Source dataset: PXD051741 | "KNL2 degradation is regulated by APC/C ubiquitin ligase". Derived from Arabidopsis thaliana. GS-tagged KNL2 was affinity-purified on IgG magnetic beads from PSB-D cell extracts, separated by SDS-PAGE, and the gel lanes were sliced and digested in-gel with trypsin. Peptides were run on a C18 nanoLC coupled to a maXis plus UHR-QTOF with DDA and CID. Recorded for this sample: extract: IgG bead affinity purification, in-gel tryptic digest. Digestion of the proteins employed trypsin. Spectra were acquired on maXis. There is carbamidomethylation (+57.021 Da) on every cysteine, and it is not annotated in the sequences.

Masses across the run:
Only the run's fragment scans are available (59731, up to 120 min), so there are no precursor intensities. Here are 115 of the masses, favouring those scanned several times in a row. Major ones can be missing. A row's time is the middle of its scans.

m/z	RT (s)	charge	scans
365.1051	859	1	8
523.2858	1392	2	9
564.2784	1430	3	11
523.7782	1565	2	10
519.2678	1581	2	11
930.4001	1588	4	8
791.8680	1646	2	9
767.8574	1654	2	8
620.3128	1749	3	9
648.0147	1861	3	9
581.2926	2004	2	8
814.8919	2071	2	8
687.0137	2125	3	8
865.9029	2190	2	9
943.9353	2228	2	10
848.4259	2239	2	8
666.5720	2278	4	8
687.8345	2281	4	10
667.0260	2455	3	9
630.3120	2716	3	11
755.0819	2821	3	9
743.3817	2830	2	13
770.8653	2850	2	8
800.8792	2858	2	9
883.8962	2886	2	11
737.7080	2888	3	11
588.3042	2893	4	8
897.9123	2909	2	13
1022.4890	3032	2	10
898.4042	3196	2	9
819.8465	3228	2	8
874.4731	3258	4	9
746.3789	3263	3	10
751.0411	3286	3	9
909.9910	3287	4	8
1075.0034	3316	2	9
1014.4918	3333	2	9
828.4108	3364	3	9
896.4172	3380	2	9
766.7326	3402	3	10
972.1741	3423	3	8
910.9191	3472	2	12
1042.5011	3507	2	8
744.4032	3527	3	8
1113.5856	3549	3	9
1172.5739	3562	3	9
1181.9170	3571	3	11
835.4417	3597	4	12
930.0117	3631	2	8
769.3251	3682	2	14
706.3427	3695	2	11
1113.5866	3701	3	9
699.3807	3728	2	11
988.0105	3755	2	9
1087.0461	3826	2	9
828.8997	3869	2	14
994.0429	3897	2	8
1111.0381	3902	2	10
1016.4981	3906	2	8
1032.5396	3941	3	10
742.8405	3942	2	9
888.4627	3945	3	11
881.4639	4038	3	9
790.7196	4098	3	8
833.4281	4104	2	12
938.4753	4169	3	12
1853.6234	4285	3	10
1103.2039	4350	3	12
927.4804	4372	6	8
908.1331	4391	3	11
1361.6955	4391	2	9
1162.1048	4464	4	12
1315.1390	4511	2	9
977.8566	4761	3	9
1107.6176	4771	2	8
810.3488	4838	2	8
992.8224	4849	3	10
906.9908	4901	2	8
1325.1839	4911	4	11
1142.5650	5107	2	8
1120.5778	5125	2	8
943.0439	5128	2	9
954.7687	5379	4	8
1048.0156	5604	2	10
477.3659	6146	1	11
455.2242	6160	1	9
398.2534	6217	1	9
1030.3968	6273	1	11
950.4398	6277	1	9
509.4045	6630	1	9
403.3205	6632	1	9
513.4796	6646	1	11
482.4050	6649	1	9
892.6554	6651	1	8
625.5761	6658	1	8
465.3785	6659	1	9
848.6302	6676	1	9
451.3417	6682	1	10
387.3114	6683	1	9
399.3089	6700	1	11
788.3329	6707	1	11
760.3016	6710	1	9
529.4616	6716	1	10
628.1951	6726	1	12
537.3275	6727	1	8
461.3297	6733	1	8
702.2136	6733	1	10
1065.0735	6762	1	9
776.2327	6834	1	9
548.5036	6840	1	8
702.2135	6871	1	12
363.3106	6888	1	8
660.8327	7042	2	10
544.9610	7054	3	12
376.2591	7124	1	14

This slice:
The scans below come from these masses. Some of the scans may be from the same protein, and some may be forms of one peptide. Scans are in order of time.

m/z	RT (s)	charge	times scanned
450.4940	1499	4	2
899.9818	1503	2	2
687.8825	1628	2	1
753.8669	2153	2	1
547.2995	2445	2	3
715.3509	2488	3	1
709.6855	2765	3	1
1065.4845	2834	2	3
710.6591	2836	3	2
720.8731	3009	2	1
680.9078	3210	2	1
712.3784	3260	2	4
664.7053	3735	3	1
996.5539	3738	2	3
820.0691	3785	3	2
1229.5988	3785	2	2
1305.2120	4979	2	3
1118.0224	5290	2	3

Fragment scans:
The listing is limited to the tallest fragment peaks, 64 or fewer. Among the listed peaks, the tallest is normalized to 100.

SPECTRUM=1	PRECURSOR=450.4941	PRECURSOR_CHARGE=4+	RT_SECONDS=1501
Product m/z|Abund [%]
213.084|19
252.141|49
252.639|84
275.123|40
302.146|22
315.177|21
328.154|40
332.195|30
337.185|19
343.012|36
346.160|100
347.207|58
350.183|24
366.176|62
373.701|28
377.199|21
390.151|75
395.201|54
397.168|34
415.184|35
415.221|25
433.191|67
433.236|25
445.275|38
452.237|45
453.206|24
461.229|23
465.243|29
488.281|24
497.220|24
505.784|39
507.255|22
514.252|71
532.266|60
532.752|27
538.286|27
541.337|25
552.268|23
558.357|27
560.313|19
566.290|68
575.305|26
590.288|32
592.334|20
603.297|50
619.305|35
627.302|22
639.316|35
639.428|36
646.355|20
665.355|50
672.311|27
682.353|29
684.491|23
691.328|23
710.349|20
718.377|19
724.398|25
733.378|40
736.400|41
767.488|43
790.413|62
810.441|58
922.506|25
Top candidate: AHHSVASVSLDHLVAQK (confidence 99%)
Protein: Probable helicase MAGATAMA 3 (MAA3, B6SFA4)
Ion assignments: 328.154: b3-H2O | 346.160: b3 | 366.176: int(LDH) | 395.201: b8 2+ | 415.184: b4-H2O | 433.191: b4 | 445.275: y4 | 452.237: b13 3+ | 453.206: int(SLDH) | 465.243: int(DHLV) | 505.784: y9 2+ | 514.252: b5-H2O | 532.266: b5 | 541.337: y5-NH3 | 558.357: y5 | 575.305: a6 | 603.297: b6 | 672.311: b7-H2O | 718.377: b14-H2O 2+ | 810.441: y7

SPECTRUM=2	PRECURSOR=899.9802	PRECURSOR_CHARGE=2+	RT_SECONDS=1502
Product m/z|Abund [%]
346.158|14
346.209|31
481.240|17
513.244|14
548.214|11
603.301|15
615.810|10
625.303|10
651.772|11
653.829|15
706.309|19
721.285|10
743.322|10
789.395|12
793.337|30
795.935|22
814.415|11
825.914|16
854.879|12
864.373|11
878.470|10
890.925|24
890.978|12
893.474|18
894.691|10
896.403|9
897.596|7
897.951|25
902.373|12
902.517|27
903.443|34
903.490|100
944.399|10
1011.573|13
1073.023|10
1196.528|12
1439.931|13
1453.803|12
Top candidate: AHHSVASVSLDHLVAQK (confidence 90%)
Protein: Probable helicase MAGATAMA 3 (MAA3, B6SFA4)
Ion assignments: 346.209: y3 | 603.301: b6 | 789.395: b8 | 795.935: y15 2+ | 890.978: parent-H2O 2+ | 1453.803: y14

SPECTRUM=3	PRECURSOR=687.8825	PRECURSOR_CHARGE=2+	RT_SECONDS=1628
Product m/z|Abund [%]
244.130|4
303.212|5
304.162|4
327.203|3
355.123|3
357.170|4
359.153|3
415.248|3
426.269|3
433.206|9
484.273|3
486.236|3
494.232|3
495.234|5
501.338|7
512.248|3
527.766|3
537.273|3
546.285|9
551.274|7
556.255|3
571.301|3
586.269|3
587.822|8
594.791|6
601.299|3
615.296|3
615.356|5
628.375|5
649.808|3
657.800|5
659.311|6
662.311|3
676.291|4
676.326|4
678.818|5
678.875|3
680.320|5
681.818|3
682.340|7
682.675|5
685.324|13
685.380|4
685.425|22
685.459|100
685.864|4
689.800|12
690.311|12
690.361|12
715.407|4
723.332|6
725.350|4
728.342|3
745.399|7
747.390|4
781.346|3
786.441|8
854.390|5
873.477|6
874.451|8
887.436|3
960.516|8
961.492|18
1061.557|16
Top candidate: SLITSSASPIDKR (confidence 99%)
Protein: Probable helicase MAGATAMA 3 (MAA3, B6SFA4)
Ion assignments: 303.212: y2 | 415.248: b4 | 484.273: b5-H2O | 571.301: b6-H2O | 587.822: y11 2+ | 628.375: y5 | 678.875: parent-H2O 2+ | 715.407: y6 | 747.390: b8 | 786.441: y7 | 873.477: y8 | 960.516: y9 | 1061.557: y10

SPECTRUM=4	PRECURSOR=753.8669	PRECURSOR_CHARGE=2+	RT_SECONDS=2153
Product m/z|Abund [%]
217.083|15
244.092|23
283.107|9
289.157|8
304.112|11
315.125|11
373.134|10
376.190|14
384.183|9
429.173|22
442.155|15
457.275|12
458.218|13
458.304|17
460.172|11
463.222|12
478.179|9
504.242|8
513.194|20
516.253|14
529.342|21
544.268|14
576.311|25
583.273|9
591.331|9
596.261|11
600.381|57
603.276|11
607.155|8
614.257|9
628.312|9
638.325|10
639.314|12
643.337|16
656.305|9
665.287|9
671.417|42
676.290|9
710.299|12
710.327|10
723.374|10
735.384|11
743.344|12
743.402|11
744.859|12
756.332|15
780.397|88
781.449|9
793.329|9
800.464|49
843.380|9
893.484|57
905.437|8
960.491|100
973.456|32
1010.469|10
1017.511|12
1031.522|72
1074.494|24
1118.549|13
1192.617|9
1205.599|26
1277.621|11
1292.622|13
Top candidate: ANENGQIGFLSNSR (confidence 99%)
Protein: Probable helicase MAGATAMA 3 (MAA3, B6SFA4)
Ion assignments: 315.125: b3 | 376.190: y3 | 429.173: b4 | 463.222: y4 | 576.311: y5 | 614.257: b6 | 710.299: b7-NH3 | 723.374: y6 | 744.859: parent-H2O 2+ | 780.397: y7 | 893.484: y8 | 1192.617: y11

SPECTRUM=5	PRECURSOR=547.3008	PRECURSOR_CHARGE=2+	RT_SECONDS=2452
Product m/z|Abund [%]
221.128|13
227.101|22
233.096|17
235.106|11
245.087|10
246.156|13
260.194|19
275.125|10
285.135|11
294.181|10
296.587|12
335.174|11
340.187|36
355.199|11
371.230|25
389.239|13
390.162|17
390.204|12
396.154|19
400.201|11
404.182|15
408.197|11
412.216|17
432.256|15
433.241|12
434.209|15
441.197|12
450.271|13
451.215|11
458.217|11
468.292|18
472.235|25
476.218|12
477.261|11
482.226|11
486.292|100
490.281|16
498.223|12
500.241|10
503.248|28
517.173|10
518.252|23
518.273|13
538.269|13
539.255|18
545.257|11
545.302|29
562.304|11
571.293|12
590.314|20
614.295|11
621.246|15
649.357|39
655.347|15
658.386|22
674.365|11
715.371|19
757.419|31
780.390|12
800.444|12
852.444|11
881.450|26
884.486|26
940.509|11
Top candidate: LVTMYPELK (confidence 99%)
Protein: Probable helicase MAGATAMA 3 (MAA3, B6SFA4)
Ion assignments: 260.194: y2 | 340.187: int(PEL) | 371.230: y3-H2O | 389.239: y3 | 486.292: y4 | 503.248: int(YPEL) | 649.357: y5 | 780.390: y6 | 881.450: y7

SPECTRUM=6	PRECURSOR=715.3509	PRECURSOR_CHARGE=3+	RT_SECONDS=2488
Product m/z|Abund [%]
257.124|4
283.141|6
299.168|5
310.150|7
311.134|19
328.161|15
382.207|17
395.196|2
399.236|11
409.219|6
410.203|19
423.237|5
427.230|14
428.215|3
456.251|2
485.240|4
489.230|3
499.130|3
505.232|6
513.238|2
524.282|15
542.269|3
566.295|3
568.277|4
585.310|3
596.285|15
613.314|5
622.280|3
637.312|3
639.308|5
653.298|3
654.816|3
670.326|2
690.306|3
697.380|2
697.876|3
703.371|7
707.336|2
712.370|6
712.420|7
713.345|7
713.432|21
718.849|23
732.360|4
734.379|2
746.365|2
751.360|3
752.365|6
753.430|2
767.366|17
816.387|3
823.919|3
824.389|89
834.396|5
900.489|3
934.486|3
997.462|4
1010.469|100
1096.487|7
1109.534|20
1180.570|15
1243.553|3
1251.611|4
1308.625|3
Top candidate: VSKPLNNFFSEENLETM[Oxidation]K with an M+1 precursor (confidence 75%)
Protein: Probable helicase MAGATAMA 3 (MAA3, B6SFA4), if the peptide is right
Ion assignments: 395.196: y3 | 505.232: y8 2+ | 524.282: b9 2+ | 622.280: y10 2+ | 637.312: y5 | 751.360: y6 | 752.365: y6 iso1 | 753.430: b7 | 900.489: b8 | 1096.487: y9 | 1243.553: y10

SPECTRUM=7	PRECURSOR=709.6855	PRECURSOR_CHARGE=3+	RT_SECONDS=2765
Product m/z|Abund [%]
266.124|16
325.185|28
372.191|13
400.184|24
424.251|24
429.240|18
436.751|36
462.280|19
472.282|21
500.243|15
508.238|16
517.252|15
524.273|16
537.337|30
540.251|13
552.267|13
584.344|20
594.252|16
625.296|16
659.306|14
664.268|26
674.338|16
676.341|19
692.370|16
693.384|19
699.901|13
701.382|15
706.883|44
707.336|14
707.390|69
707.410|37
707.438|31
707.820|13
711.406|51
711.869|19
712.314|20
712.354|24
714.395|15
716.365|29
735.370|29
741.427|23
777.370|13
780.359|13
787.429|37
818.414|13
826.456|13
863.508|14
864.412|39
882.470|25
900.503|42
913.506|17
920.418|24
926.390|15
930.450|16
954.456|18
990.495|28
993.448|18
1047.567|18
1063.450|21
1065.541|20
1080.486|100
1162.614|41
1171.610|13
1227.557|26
Top candidate: VSKPLNNFFSEENLETMK (confidence 90%)
Protein: Probable helicase MAGATAMA 3 (MAA3, B6SFA4)
Ion assignments: 325.185: int(PLN) | 508.238: y4 | 735.370: y6 | 864.412: y7 | 882.470: b8-H2O | 900.503: b8 | 993.448: y8 | 1047.567: b9 | 1063.450: y9-NH3 | 1080.486: y9 | 1227.557: y10

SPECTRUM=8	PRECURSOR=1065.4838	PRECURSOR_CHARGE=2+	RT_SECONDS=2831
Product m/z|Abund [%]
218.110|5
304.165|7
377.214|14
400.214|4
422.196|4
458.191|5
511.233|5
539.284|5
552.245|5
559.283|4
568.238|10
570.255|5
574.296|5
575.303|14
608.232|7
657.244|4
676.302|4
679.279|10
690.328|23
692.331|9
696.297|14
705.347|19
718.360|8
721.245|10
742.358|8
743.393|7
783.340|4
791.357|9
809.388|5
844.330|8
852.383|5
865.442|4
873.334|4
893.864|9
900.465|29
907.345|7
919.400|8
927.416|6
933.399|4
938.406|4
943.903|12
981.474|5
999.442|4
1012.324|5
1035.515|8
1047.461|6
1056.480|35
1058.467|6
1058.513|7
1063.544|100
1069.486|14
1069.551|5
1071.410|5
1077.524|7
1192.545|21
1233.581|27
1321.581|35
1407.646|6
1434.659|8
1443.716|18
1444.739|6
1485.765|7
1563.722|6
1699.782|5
Top candidate: QFYEGALEDGSDIEAQTTR (confidence 90%)
Protein: Probable helicase MAGATAMA 3 (MAA3, B6SFA4)
Ion assignments: 377.214: y3 | 559.283: y5-NH3 | 568.238: b4 | 608.232: b5-NH3 | 679.279: b6-NH3 | 696.297: b6 | 705.347: y6 | 791.357: b7-H2O | 809.388: b7 | 919.400: y17-NH3 2+ | 1056.480: parent-H2O 2+ | 1077.524: y10 | 1192.545: y11 | 1321.581: y12 | 1434.659: y13

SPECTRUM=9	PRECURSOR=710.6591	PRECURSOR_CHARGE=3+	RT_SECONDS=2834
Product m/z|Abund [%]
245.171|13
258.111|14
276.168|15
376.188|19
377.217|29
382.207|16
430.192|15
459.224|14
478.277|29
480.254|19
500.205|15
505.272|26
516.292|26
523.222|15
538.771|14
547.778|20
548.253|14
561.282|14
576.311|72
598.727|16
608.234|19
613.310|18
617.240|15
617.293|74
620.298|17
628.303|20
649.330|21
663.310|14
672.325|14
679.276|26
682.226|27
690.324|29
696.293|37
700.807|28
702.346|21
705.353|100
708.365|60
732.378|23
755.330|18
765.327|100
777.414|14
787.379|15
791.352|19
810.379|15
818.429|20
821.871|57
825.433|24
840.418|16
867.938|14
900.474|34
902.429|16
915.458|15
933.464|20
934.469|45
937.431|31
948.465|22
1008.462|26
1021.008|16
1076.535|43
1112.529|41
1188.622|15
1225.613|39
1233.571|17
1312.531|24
The same neutral mass as scan 8, at another charge and at about the same time. Recurring here: that scan's b6, y3 and y6.
Top candidate: QFYEGALEDGSDIEAQTTR (confidence 90%)
Protein: Probable helicase MAGATAMA 3 (MAA3, B6SFA4)
Ion assignments: 258.111: int(EGA) | 276.168: y2 | 377.217: y3 | 430.192: int(EAQT) | 505.272: y4 | 576.311: y5 | 608.234: b5-NH3 | 679.276: b6-NH3 | 696.293: b6 | 705.353: y6 | 818.429: y7 | 915.458: y8-H2O | 933.464: y8 | 1312.531: b12

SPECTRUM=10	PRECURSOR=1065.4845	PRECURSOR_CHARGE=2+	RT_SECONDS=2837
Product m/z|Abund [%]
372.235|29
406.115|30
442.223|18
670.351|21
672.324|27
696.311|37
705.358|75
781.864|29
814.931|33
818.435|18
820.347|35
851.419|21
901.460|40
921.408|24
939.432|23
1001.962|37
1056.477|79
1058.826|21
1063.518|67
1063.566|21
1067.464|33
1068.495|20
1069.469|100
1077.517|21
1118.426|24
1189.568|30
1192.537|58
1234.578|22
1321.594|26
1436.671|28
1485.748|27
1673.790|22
The same precursor as scan 8 and at about the same time. The peaks in common include scan 8's b6, y6, y10, y11 and y12.
Top candidate: QFYEGALEDGSDIEAQTTR (confidence 90%)
Protein: Probable helicase MAGATAMA 3 (MAA3, B6SFA4)
Ion assignments: 696.311: b6 | 705.358: y6 | 781.864: y15 2+ | 818.435: y7 | 921.408: b8-NH3 | 1056.477: parent-H2O 2+ | 1077.517: y10 | 1192.537: y11 | 1321.594: y12 | 1673.790: y16-H2O

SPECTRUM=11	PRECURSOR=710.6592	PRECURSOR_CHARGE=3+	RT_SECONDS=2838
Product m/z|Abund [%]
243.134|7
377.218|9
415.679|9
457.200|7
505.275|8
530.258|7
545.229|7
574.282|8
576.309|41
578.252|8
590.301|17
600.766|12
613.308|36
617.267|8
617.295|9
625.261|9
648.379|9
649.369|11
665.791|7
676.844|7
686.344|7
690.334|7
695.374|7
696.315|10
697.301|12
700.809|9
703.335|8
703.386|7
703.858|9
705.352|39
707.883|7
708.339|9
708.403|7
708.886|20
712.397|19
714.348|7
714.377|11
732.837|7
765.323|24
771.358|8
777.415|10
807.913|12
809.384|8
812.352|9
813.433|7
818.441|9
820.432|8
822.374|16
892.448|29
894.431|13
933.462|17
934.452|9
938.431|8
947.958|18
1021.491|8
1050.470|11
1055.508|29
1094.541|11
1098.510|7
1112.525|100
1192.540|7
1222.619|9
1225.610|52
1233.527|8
The same precursor as scan 9 and at about the same time. The peaks in common include scan 9's y3, y4, y5, y6, y7 and y8.
Top candidate: QFYEGALEDGSDIEAQTTR (confidence 99%)
Protein: Probable helicase MAGATAMA 3 (MAA3, B6SFA4)
Ion assignments: 377.218: y3 | 505.275: y4 | 530.258: y10-H2O 2+ | 576.309: y5 | 625.261: b5 | 705.352: y6 | 809.384: b7 | 818.441: y7 | 933.462: y8 | 938.431: b8 | 1192.540: y11

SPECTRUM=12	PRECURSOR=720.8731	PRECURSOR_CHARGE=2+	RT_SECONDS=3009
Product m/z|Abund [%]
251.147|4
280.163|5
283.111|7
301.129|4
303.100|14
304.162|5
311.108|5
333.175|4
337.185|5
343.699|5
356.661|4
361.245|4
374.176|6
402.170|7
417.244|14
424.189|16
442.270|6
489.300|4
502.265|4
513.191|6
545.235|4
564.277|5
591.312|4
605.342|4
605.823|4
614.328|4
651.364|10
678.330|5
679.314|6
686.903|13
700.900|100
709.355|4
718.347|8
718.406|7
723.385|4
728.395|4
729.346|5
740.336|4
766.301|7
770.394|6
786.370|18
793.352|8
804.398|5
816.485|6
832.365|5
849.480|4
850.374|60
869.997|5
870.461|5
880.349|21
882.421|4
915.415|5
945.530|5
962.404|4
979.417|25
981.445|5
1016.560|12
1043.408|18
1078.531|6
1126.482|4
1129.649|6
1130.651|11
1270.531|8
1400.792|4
Top candidate: M[Oxidation]YLAEDIVQITK with an M+1 precursor (confidence 65%)
Protein: Probable helicase MAGATAMA 3 (MAA3, B6SFA4), if the peptide is right
Ion assignments: 283.111: a2 | 311.108: b2 | 361.245: y3 | 424.189: b3 | 489.300: y4 | 816.485: y7 | 945.530: y8 | 1016.560: y9 | 1129.649: y10 | 1130.651: y10 iso1

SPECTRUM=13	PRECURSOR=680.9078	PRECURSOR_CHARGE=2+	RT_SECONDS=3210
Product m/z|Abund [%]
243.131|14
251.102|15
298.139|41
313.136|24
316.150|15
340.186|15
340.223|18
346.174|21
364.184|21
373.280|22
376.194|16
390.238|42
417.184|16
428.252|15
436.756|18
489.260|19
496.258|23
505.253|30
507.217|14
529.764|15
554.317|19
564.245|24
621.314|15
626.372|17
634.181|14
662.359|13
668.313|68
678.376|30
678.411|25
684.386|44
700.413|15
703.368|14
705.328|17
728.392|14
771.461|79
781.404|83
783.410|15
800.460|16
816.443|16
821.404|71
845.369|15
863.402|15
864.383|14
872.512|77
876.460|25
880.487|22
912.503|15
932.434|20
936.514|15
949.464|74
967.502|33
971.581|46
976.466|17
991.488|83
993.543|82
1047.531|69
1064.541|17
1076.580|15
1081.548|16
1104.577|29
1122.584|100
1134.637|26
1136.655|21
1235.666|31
Top candidate: LLYVTPELIATK (confidence 90%)
Protein: ATP-dependent DNA helicase Q-like 3 (RECQL3, Q9FT72)
Ion assignments: 390.238: b3 | 428.252: y8-NH3 2+ | 436.756: y8 2+ | 771.461: y7 | 816.443: b7 | 872.512: y8 | 971.581: y9 | 1134.637: y10

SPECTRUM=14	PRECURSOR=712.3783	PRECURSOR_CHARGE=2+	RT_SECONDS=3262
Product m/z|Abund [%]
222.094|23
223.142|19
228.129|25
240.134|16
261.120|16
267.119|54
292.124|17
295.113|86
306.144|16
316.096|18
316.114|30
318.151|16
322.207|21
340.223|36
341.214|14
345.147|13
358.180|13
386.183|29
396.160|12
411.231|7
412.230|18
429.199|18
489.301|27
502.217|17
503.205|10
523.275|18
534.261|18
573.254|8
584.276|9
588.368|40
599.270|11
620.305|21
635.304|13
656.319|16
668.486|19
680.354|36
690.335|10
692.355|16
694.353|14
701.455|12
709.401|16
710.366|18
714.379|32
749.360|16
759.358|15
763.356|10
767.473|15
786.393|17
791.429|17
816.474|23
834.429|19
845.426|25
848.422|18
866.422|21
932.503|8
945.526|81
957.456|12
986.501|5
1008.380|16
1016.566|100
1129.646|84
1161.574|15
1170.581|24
Top candidate: MYLAEDIVQITK (confidence 99%)
Protein: Probable helicase MAGATAMA 3 (MAA3, B6SFA4)
Ion assignments: 267.119: a2 | 295.113: b2 | 316.114: int(AED) | 429.199: int(LAED) | 489.301: y4 | 588.368: y5 | 701.455: y6 | 816.474: y7 | 945.526: y8 | 1016.566: y9 | 1129.646: y10

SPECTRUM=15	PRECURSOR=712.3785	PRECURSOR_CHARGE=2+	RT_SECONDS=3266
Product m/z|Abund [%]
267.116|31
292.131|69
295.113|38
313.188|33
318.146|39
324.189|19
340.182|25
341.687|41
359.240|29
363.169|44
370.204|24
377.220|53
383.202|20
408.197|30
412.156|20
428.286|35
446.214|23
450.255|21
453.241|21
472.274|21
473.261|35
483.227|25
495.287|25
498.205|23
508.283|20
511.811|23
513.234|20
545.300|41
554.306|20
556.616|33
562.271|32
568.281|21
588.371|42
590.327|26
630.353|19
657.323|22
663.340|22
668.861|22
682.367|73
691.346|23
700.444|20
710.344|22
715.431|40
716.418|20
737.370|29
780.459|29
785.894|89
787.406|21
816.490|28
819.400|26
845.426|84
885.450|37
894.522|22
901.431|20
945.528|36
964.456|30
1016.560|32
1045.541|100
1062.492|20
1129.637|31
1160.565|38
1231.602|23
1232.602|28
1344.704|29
Same precursor as scan 14 and at about the same time. Shared peaks include that scan's b2, y5, y7, y8, y9 and y10.
Top candidate: MYLAEDIVQITK (confidence 90%)
Protein: Probable helicase MAGATAMA 3 (MAA3, B6SFA4)
Ion assignments: 267.116: a2 | 295.113: b2 | 408.197: b3 | 472.274: y4-NH3 | 473.261: y8 2+ | 588.371: y5 | 816.490: y7 | 945.528: y8 | 1016.560: y9 | 1129.637: y10

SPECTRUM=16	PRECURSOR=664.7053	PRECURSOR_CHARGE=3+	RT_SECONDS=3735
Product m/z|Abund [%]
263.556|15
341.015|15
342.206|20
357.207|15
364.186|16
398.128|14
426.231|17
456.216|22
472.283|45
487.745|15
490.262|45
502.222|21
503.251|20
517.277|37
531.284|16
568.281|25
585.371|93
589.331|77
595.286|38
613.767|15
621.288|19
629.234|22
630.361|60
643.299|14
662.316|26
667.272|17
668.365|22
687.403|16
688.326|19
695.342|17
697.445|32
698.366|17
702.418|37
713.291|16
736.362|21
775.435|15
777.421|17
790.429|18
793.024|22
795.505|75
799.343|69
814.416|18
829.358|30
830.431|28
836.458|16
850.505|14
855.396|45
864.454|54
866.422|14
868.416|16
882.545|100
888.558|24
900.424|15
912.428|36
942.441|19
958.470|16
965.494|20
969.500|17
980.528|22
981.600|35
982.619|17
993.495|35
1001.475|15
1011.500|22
Top candidate: VDEPTQELVVSPILSPIR (confidence 90%)
Protein: ATP-dependent DNA helicase Q-like 3 (RECQL3, Q9FT72)
Ion assignments: 472.283: y4 | 585.371: y5 | 795.505: y7 | 799.343: b7 | 882.545: y8 | 912.428: b8 | 981.600: y9 | 993.495: b9-H2O | 1011.500: b9
Likely co-fragmented peptide: DPETGETVLESGALVLSDR [z=3] - 490.262: y4 | 589.331: y5 | 629.234: b6 | 829.358: b8 | 942.441: b9

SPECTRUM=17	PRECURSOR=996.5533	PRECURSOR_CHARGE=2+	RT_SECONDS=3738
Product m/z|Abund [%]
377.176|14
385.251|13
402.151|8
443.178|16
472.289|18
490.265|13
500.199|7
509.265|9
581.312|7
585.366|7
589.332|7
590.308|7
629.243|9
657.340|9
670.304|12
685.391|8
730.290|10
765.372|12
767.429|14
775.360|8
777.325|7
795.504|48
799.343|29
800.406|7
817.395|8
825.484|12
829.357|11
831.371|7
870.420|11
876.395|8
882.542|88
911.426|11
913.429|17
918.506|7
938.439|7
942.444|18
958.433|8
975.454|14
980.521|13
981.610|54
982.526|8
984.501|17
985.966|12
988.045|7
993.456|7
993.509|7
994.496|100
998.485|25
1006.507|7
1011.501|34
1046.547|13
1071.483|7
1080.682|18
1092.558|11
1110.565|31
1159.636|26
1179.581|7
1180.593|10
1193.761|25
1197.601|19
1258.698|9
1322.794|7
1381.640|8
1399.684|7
The same neutral mass as scan 16, at another charge and at about the same time. Shared peaks include scan 16's b7, b9, y4, y5, y7, y8 and y9.
Top candidate: VDEPTQELVVSPILSPIR (confidence 99%)
Protein: ATP-dependent DNA helicase Q-like 3 (RECQL3, Q9FT72)
Ion assignments: 385.251: y3 | 443.178: int(DEPT) | 472.289: y4 | 585.366: y5 | 670.304: b6 | 795.504: y7 | 799.343: b7 | 882.542: y8 | 981.610: y9 | 988.045: parent-NH3 2+ | 1011.501: b9 | 1080.682: y10 | 1092.558: b10-H2O | 1110.565: b10 | 1179.581: b11-H2O | 1193.761: y11 | 1197.601: b11 | 1322.794: y12

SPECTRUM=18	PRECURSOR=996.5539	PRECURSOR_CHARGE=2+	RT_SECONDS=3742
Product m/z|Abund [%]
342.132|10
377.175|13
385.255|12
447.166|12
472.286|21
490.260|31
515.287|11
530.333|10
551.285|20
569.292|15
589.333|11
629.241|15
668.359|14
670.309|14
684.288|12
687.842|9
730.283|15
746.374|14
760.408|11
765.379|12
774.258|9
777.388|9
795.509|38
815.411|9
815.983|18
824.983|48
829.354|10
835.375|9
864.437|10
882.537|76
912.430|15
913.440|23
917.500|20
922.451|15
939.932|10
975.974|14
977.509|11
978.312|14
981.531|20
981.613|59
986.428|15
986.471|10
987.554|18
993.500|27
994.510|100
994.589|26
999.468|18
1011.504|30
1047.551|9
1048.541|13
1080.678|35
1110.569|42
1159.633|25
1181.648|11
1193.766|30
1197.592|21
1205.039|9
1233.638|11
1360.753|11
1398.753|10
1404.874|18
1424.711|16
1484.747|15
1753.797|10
Same neutral mass as scan 16, at another charge and at about the same time. Recurring here: that scan's b8, b9, y4, y7, y8 and y9.
Top candidate: VDEPTQELVVSPILSPIR (confidence 99%)
Protein: ATP-dependent DNA helicase Q-like 3 (RECQL3, Q9FT72)
Ion assignments: 342.132: int(DEP) | 385.255: y3 | 472.286: y4 | 569.292: int(PTQEL) | 668.359: int(PTQELV) | 670.309: b6 | 795.509: y7 | 815.983: y15-H2O 2+ | 824.983: y15 2+ | 882.537: y8 | 912.430: b8 | 981.613: y9 | 987.554: parent-H2O 2+ | 993.500: b9-H2O | 1011.504: b9 | 1080.678: y10 | 1110.569: b10 | 1193.766: y11 | 1197.592: b11

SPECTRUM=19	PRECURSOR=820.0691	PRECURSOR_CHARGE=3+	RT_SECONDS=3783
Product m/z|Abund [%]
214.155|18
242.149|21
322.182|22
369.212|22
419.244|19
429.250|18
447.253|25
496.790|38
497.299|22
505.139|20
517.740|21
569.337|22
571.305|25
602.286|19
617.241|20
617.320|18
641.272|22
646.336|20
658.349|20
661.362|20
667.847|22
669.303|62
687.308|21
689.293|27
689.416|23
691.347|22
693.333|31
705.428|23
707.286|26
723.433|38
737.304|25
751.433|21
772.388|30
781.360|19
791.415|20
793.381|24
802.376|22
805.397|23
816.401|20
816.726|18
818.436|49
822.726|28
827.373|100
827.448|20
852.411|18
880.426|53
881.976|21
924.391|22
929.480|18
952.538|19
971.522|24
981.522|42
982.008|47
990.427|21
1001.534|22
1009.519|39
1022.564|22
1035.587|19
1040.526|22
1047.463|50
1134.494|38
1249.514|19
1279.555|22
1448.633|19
Top candidate: QLPATVISTVAQDSGYGTSMFER (confidence 90%)
Protein: Probable helicase MAGATAMA 3 (MAA3, B6SFA4)
Ion assignments: 214.155: a2 | 242.149: b2 | 322.182: b3-NH3 | 369.212: int(PATV) | 669.303: y5 | 689.293: y12 2+ | 705.428: b7-H2O | 723.433: b7 | 827.373: y7 | 990.427: y8 | 1047.463: y9 | 1134.494: y10 | 1249.514: y11 | 1448.633: y13

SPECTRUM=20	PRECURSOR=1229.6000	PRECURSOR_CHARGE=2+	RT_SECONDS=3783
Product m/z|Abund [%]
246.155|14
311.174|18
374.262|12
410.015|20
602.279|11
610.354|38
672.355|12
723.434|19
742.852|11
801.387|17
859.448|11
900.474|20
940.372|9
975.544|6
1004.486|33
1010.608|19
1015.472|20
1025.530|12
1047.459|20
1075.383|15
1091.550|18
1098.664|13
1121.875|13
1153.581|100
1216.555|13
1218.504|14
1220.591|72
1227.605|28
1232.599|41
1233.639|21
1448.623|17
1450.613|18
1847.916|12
Same neutral mass as scan 19, in a different charge state and at about the same time. Shared peaks include scan 19's b7, y9 and y13.
Top candidate: QLPATVISTVAQDSGYGTSMFER (confidence 60%)
Protein: Probable helicase MAGATAMA 3 (MAA3, B6SFA4), if the peptide is right
Ion assignments: 610.354: b6 | 723.434: b7 | 1047.459: y9 | 1220.591: parent-H2O 2+ | 1448.623: y13

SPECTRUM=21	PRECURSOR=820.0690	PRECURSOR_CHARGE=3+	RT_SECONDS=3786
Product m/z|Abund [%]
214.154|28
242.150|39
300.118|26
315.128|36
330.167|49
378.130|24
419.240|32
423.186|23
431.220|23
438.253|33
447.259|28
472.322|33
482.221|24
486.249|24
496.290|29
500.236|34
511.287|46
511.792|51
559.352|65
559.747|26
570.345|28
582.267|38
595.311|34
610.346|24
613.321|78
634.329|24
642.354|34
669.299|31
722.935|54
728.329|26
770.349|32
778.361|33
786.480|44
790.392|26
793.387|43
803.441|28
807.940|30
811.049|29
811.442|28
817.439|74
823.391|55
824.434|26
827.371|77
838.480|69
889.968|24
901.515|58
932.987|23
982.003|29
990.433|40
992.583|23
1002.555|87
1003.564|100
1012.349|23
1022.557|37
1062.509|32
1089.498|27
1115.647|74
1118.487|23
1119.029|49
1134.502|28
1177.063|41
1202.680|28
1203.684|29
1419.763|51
Same precursor as scan 19 and at about the same time. The peaks in common include scan 19's b2, y5, y7 and y8.
Top candidate: QLPATVISTVAQDSGYGTSMFER (confidence 90%)
Protein: Probable helicase MAGATAMA 3 (MAA3, B6SFA4)
Ion assignments: 214.154: a2 | 242.150: b2 | 511.287: b5 | 582.267: y4 | 669.299: y5 | 770.349: y6 | 827.371: y7 | 990.433: y8 | 992.583: b10-H2O

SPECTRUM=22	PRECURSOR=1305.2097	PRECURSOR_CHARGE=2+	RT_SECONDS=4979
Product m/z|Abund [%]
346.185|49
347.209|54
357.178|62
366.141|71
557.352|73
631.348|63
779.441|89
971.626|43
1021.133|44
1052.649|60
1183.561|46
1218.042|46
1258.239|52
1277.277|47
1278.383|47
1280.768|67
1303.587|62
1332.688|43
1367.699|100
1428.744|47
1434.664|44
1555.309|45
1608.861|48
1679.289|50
Top candidate: GFDVVIIDEAAQAVEPATLIPLATR (confidence 60%)
Protein: Probable helicase MAGATAMA 3 (MAA3, B6SFA4), if the peptide is right
Ion assignments: 347.209: y3 | 631.348: b6 | 1052.649: y10 | 1280.768: y12 | 1428.744: b14

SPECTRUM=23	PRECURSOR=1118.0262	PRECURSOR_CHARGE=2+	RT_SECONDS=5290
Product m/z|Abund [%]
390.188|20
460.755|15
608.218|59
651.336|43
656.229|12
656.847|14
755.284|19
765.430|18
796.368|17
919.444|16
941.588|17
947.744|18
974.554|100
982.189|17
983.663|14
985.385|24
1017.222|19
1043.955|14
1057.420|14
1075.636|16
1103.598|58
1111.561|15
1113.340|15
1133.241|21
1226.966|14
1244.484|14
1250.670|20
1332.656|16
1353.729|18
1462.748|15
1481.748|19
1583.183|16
Top candidate: DVDDYFETFEPLLFEEVK (confidence 90%)
Protein: Probable helicase MAGATAMA 3 (MAA3, B6SFA4)
Ion assignments: 608.218: b5 | 651.336: y5 | 755.284: b6 | 974.554: y8 | 985.385: b8 | 1103.598: y9 | 1250.670: y10 | 1462.748: y12-H2O

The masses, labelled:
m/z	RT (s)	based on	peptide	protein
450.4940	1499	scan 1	AHHSVASVSLDHLVAQK	MAA3
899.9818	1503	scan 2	AHHSVASVSLDHLVAQK	MAA3
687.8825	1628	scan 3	SLITSSASPIDKR	MAA3
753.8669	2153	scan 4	ANENGQIGFLSNSR	MAA3
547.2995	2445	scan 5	LVTMYPELK	MAA3
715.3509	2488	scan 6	VSKPLNNFFSEENLETM[Oxidation]K with an M+1 precursor (uncertain)	MAA3, if the peptide is right
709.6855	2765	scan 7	VSKPLNNFFSEENLETMK	MAA3
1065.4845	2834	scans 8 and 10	QFYEGALEDGSDIEAQTTR	MAA3
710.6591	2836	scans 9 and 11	QFYEGALEDGSDIEAQTTR	MAA3
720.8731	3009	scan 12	M[Oxidation]YLAEDIVQITK with an M+1 precursor (uncertain)	MAA3, if the peptide is right
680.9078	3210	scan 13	LLYVTPELIATK	RECQL3
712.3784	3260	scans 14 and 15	MYLAEDIVQITK	MAA3
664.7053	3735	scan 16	VDEPTQELVVSPILSPIR	RECQL3
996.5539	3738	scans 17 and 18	VDEPTQELVVSPILSPIR	RECQL3
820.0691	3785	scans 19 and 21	QLPATVISTVAQDSGYGTSMFER	MAA3
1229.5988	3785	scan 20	QLPATVISTVAQDSGYGTSMFER (uncertain)	MAA3, if the peptide is right
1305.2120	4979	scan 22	GFDVVIIDEAAQAVEPATLIPLATR (uncertain)	MAA3, if the peptide is right
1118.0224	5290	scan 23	DVDDYFETFEPLLFEEVK	MAA3

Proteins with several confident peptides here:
- Scans 1, 2, 3, 4, 5, 7, 8, 9, 10, 11, 14, 15, 19, 21 and 23: 9 peptides of Probable helicase MAGATAMA 3 (MAA3, B6SFA4). These scans cover residues 56-73, 156-167, 186-198, 418-434, 519-541, 569-587, 634-642, 699-712 and 756-773 of its 818 residues. Scans 6, 12, 20 and 22 may belong here too.
- Scans 13, 16, 17 and 18: 2 peptides of ATP-dependent DNA helicase Q-like 3 (RECQL3, Q9FT72). These scans cover residues 131-142 and 655-672 of its 713 residues.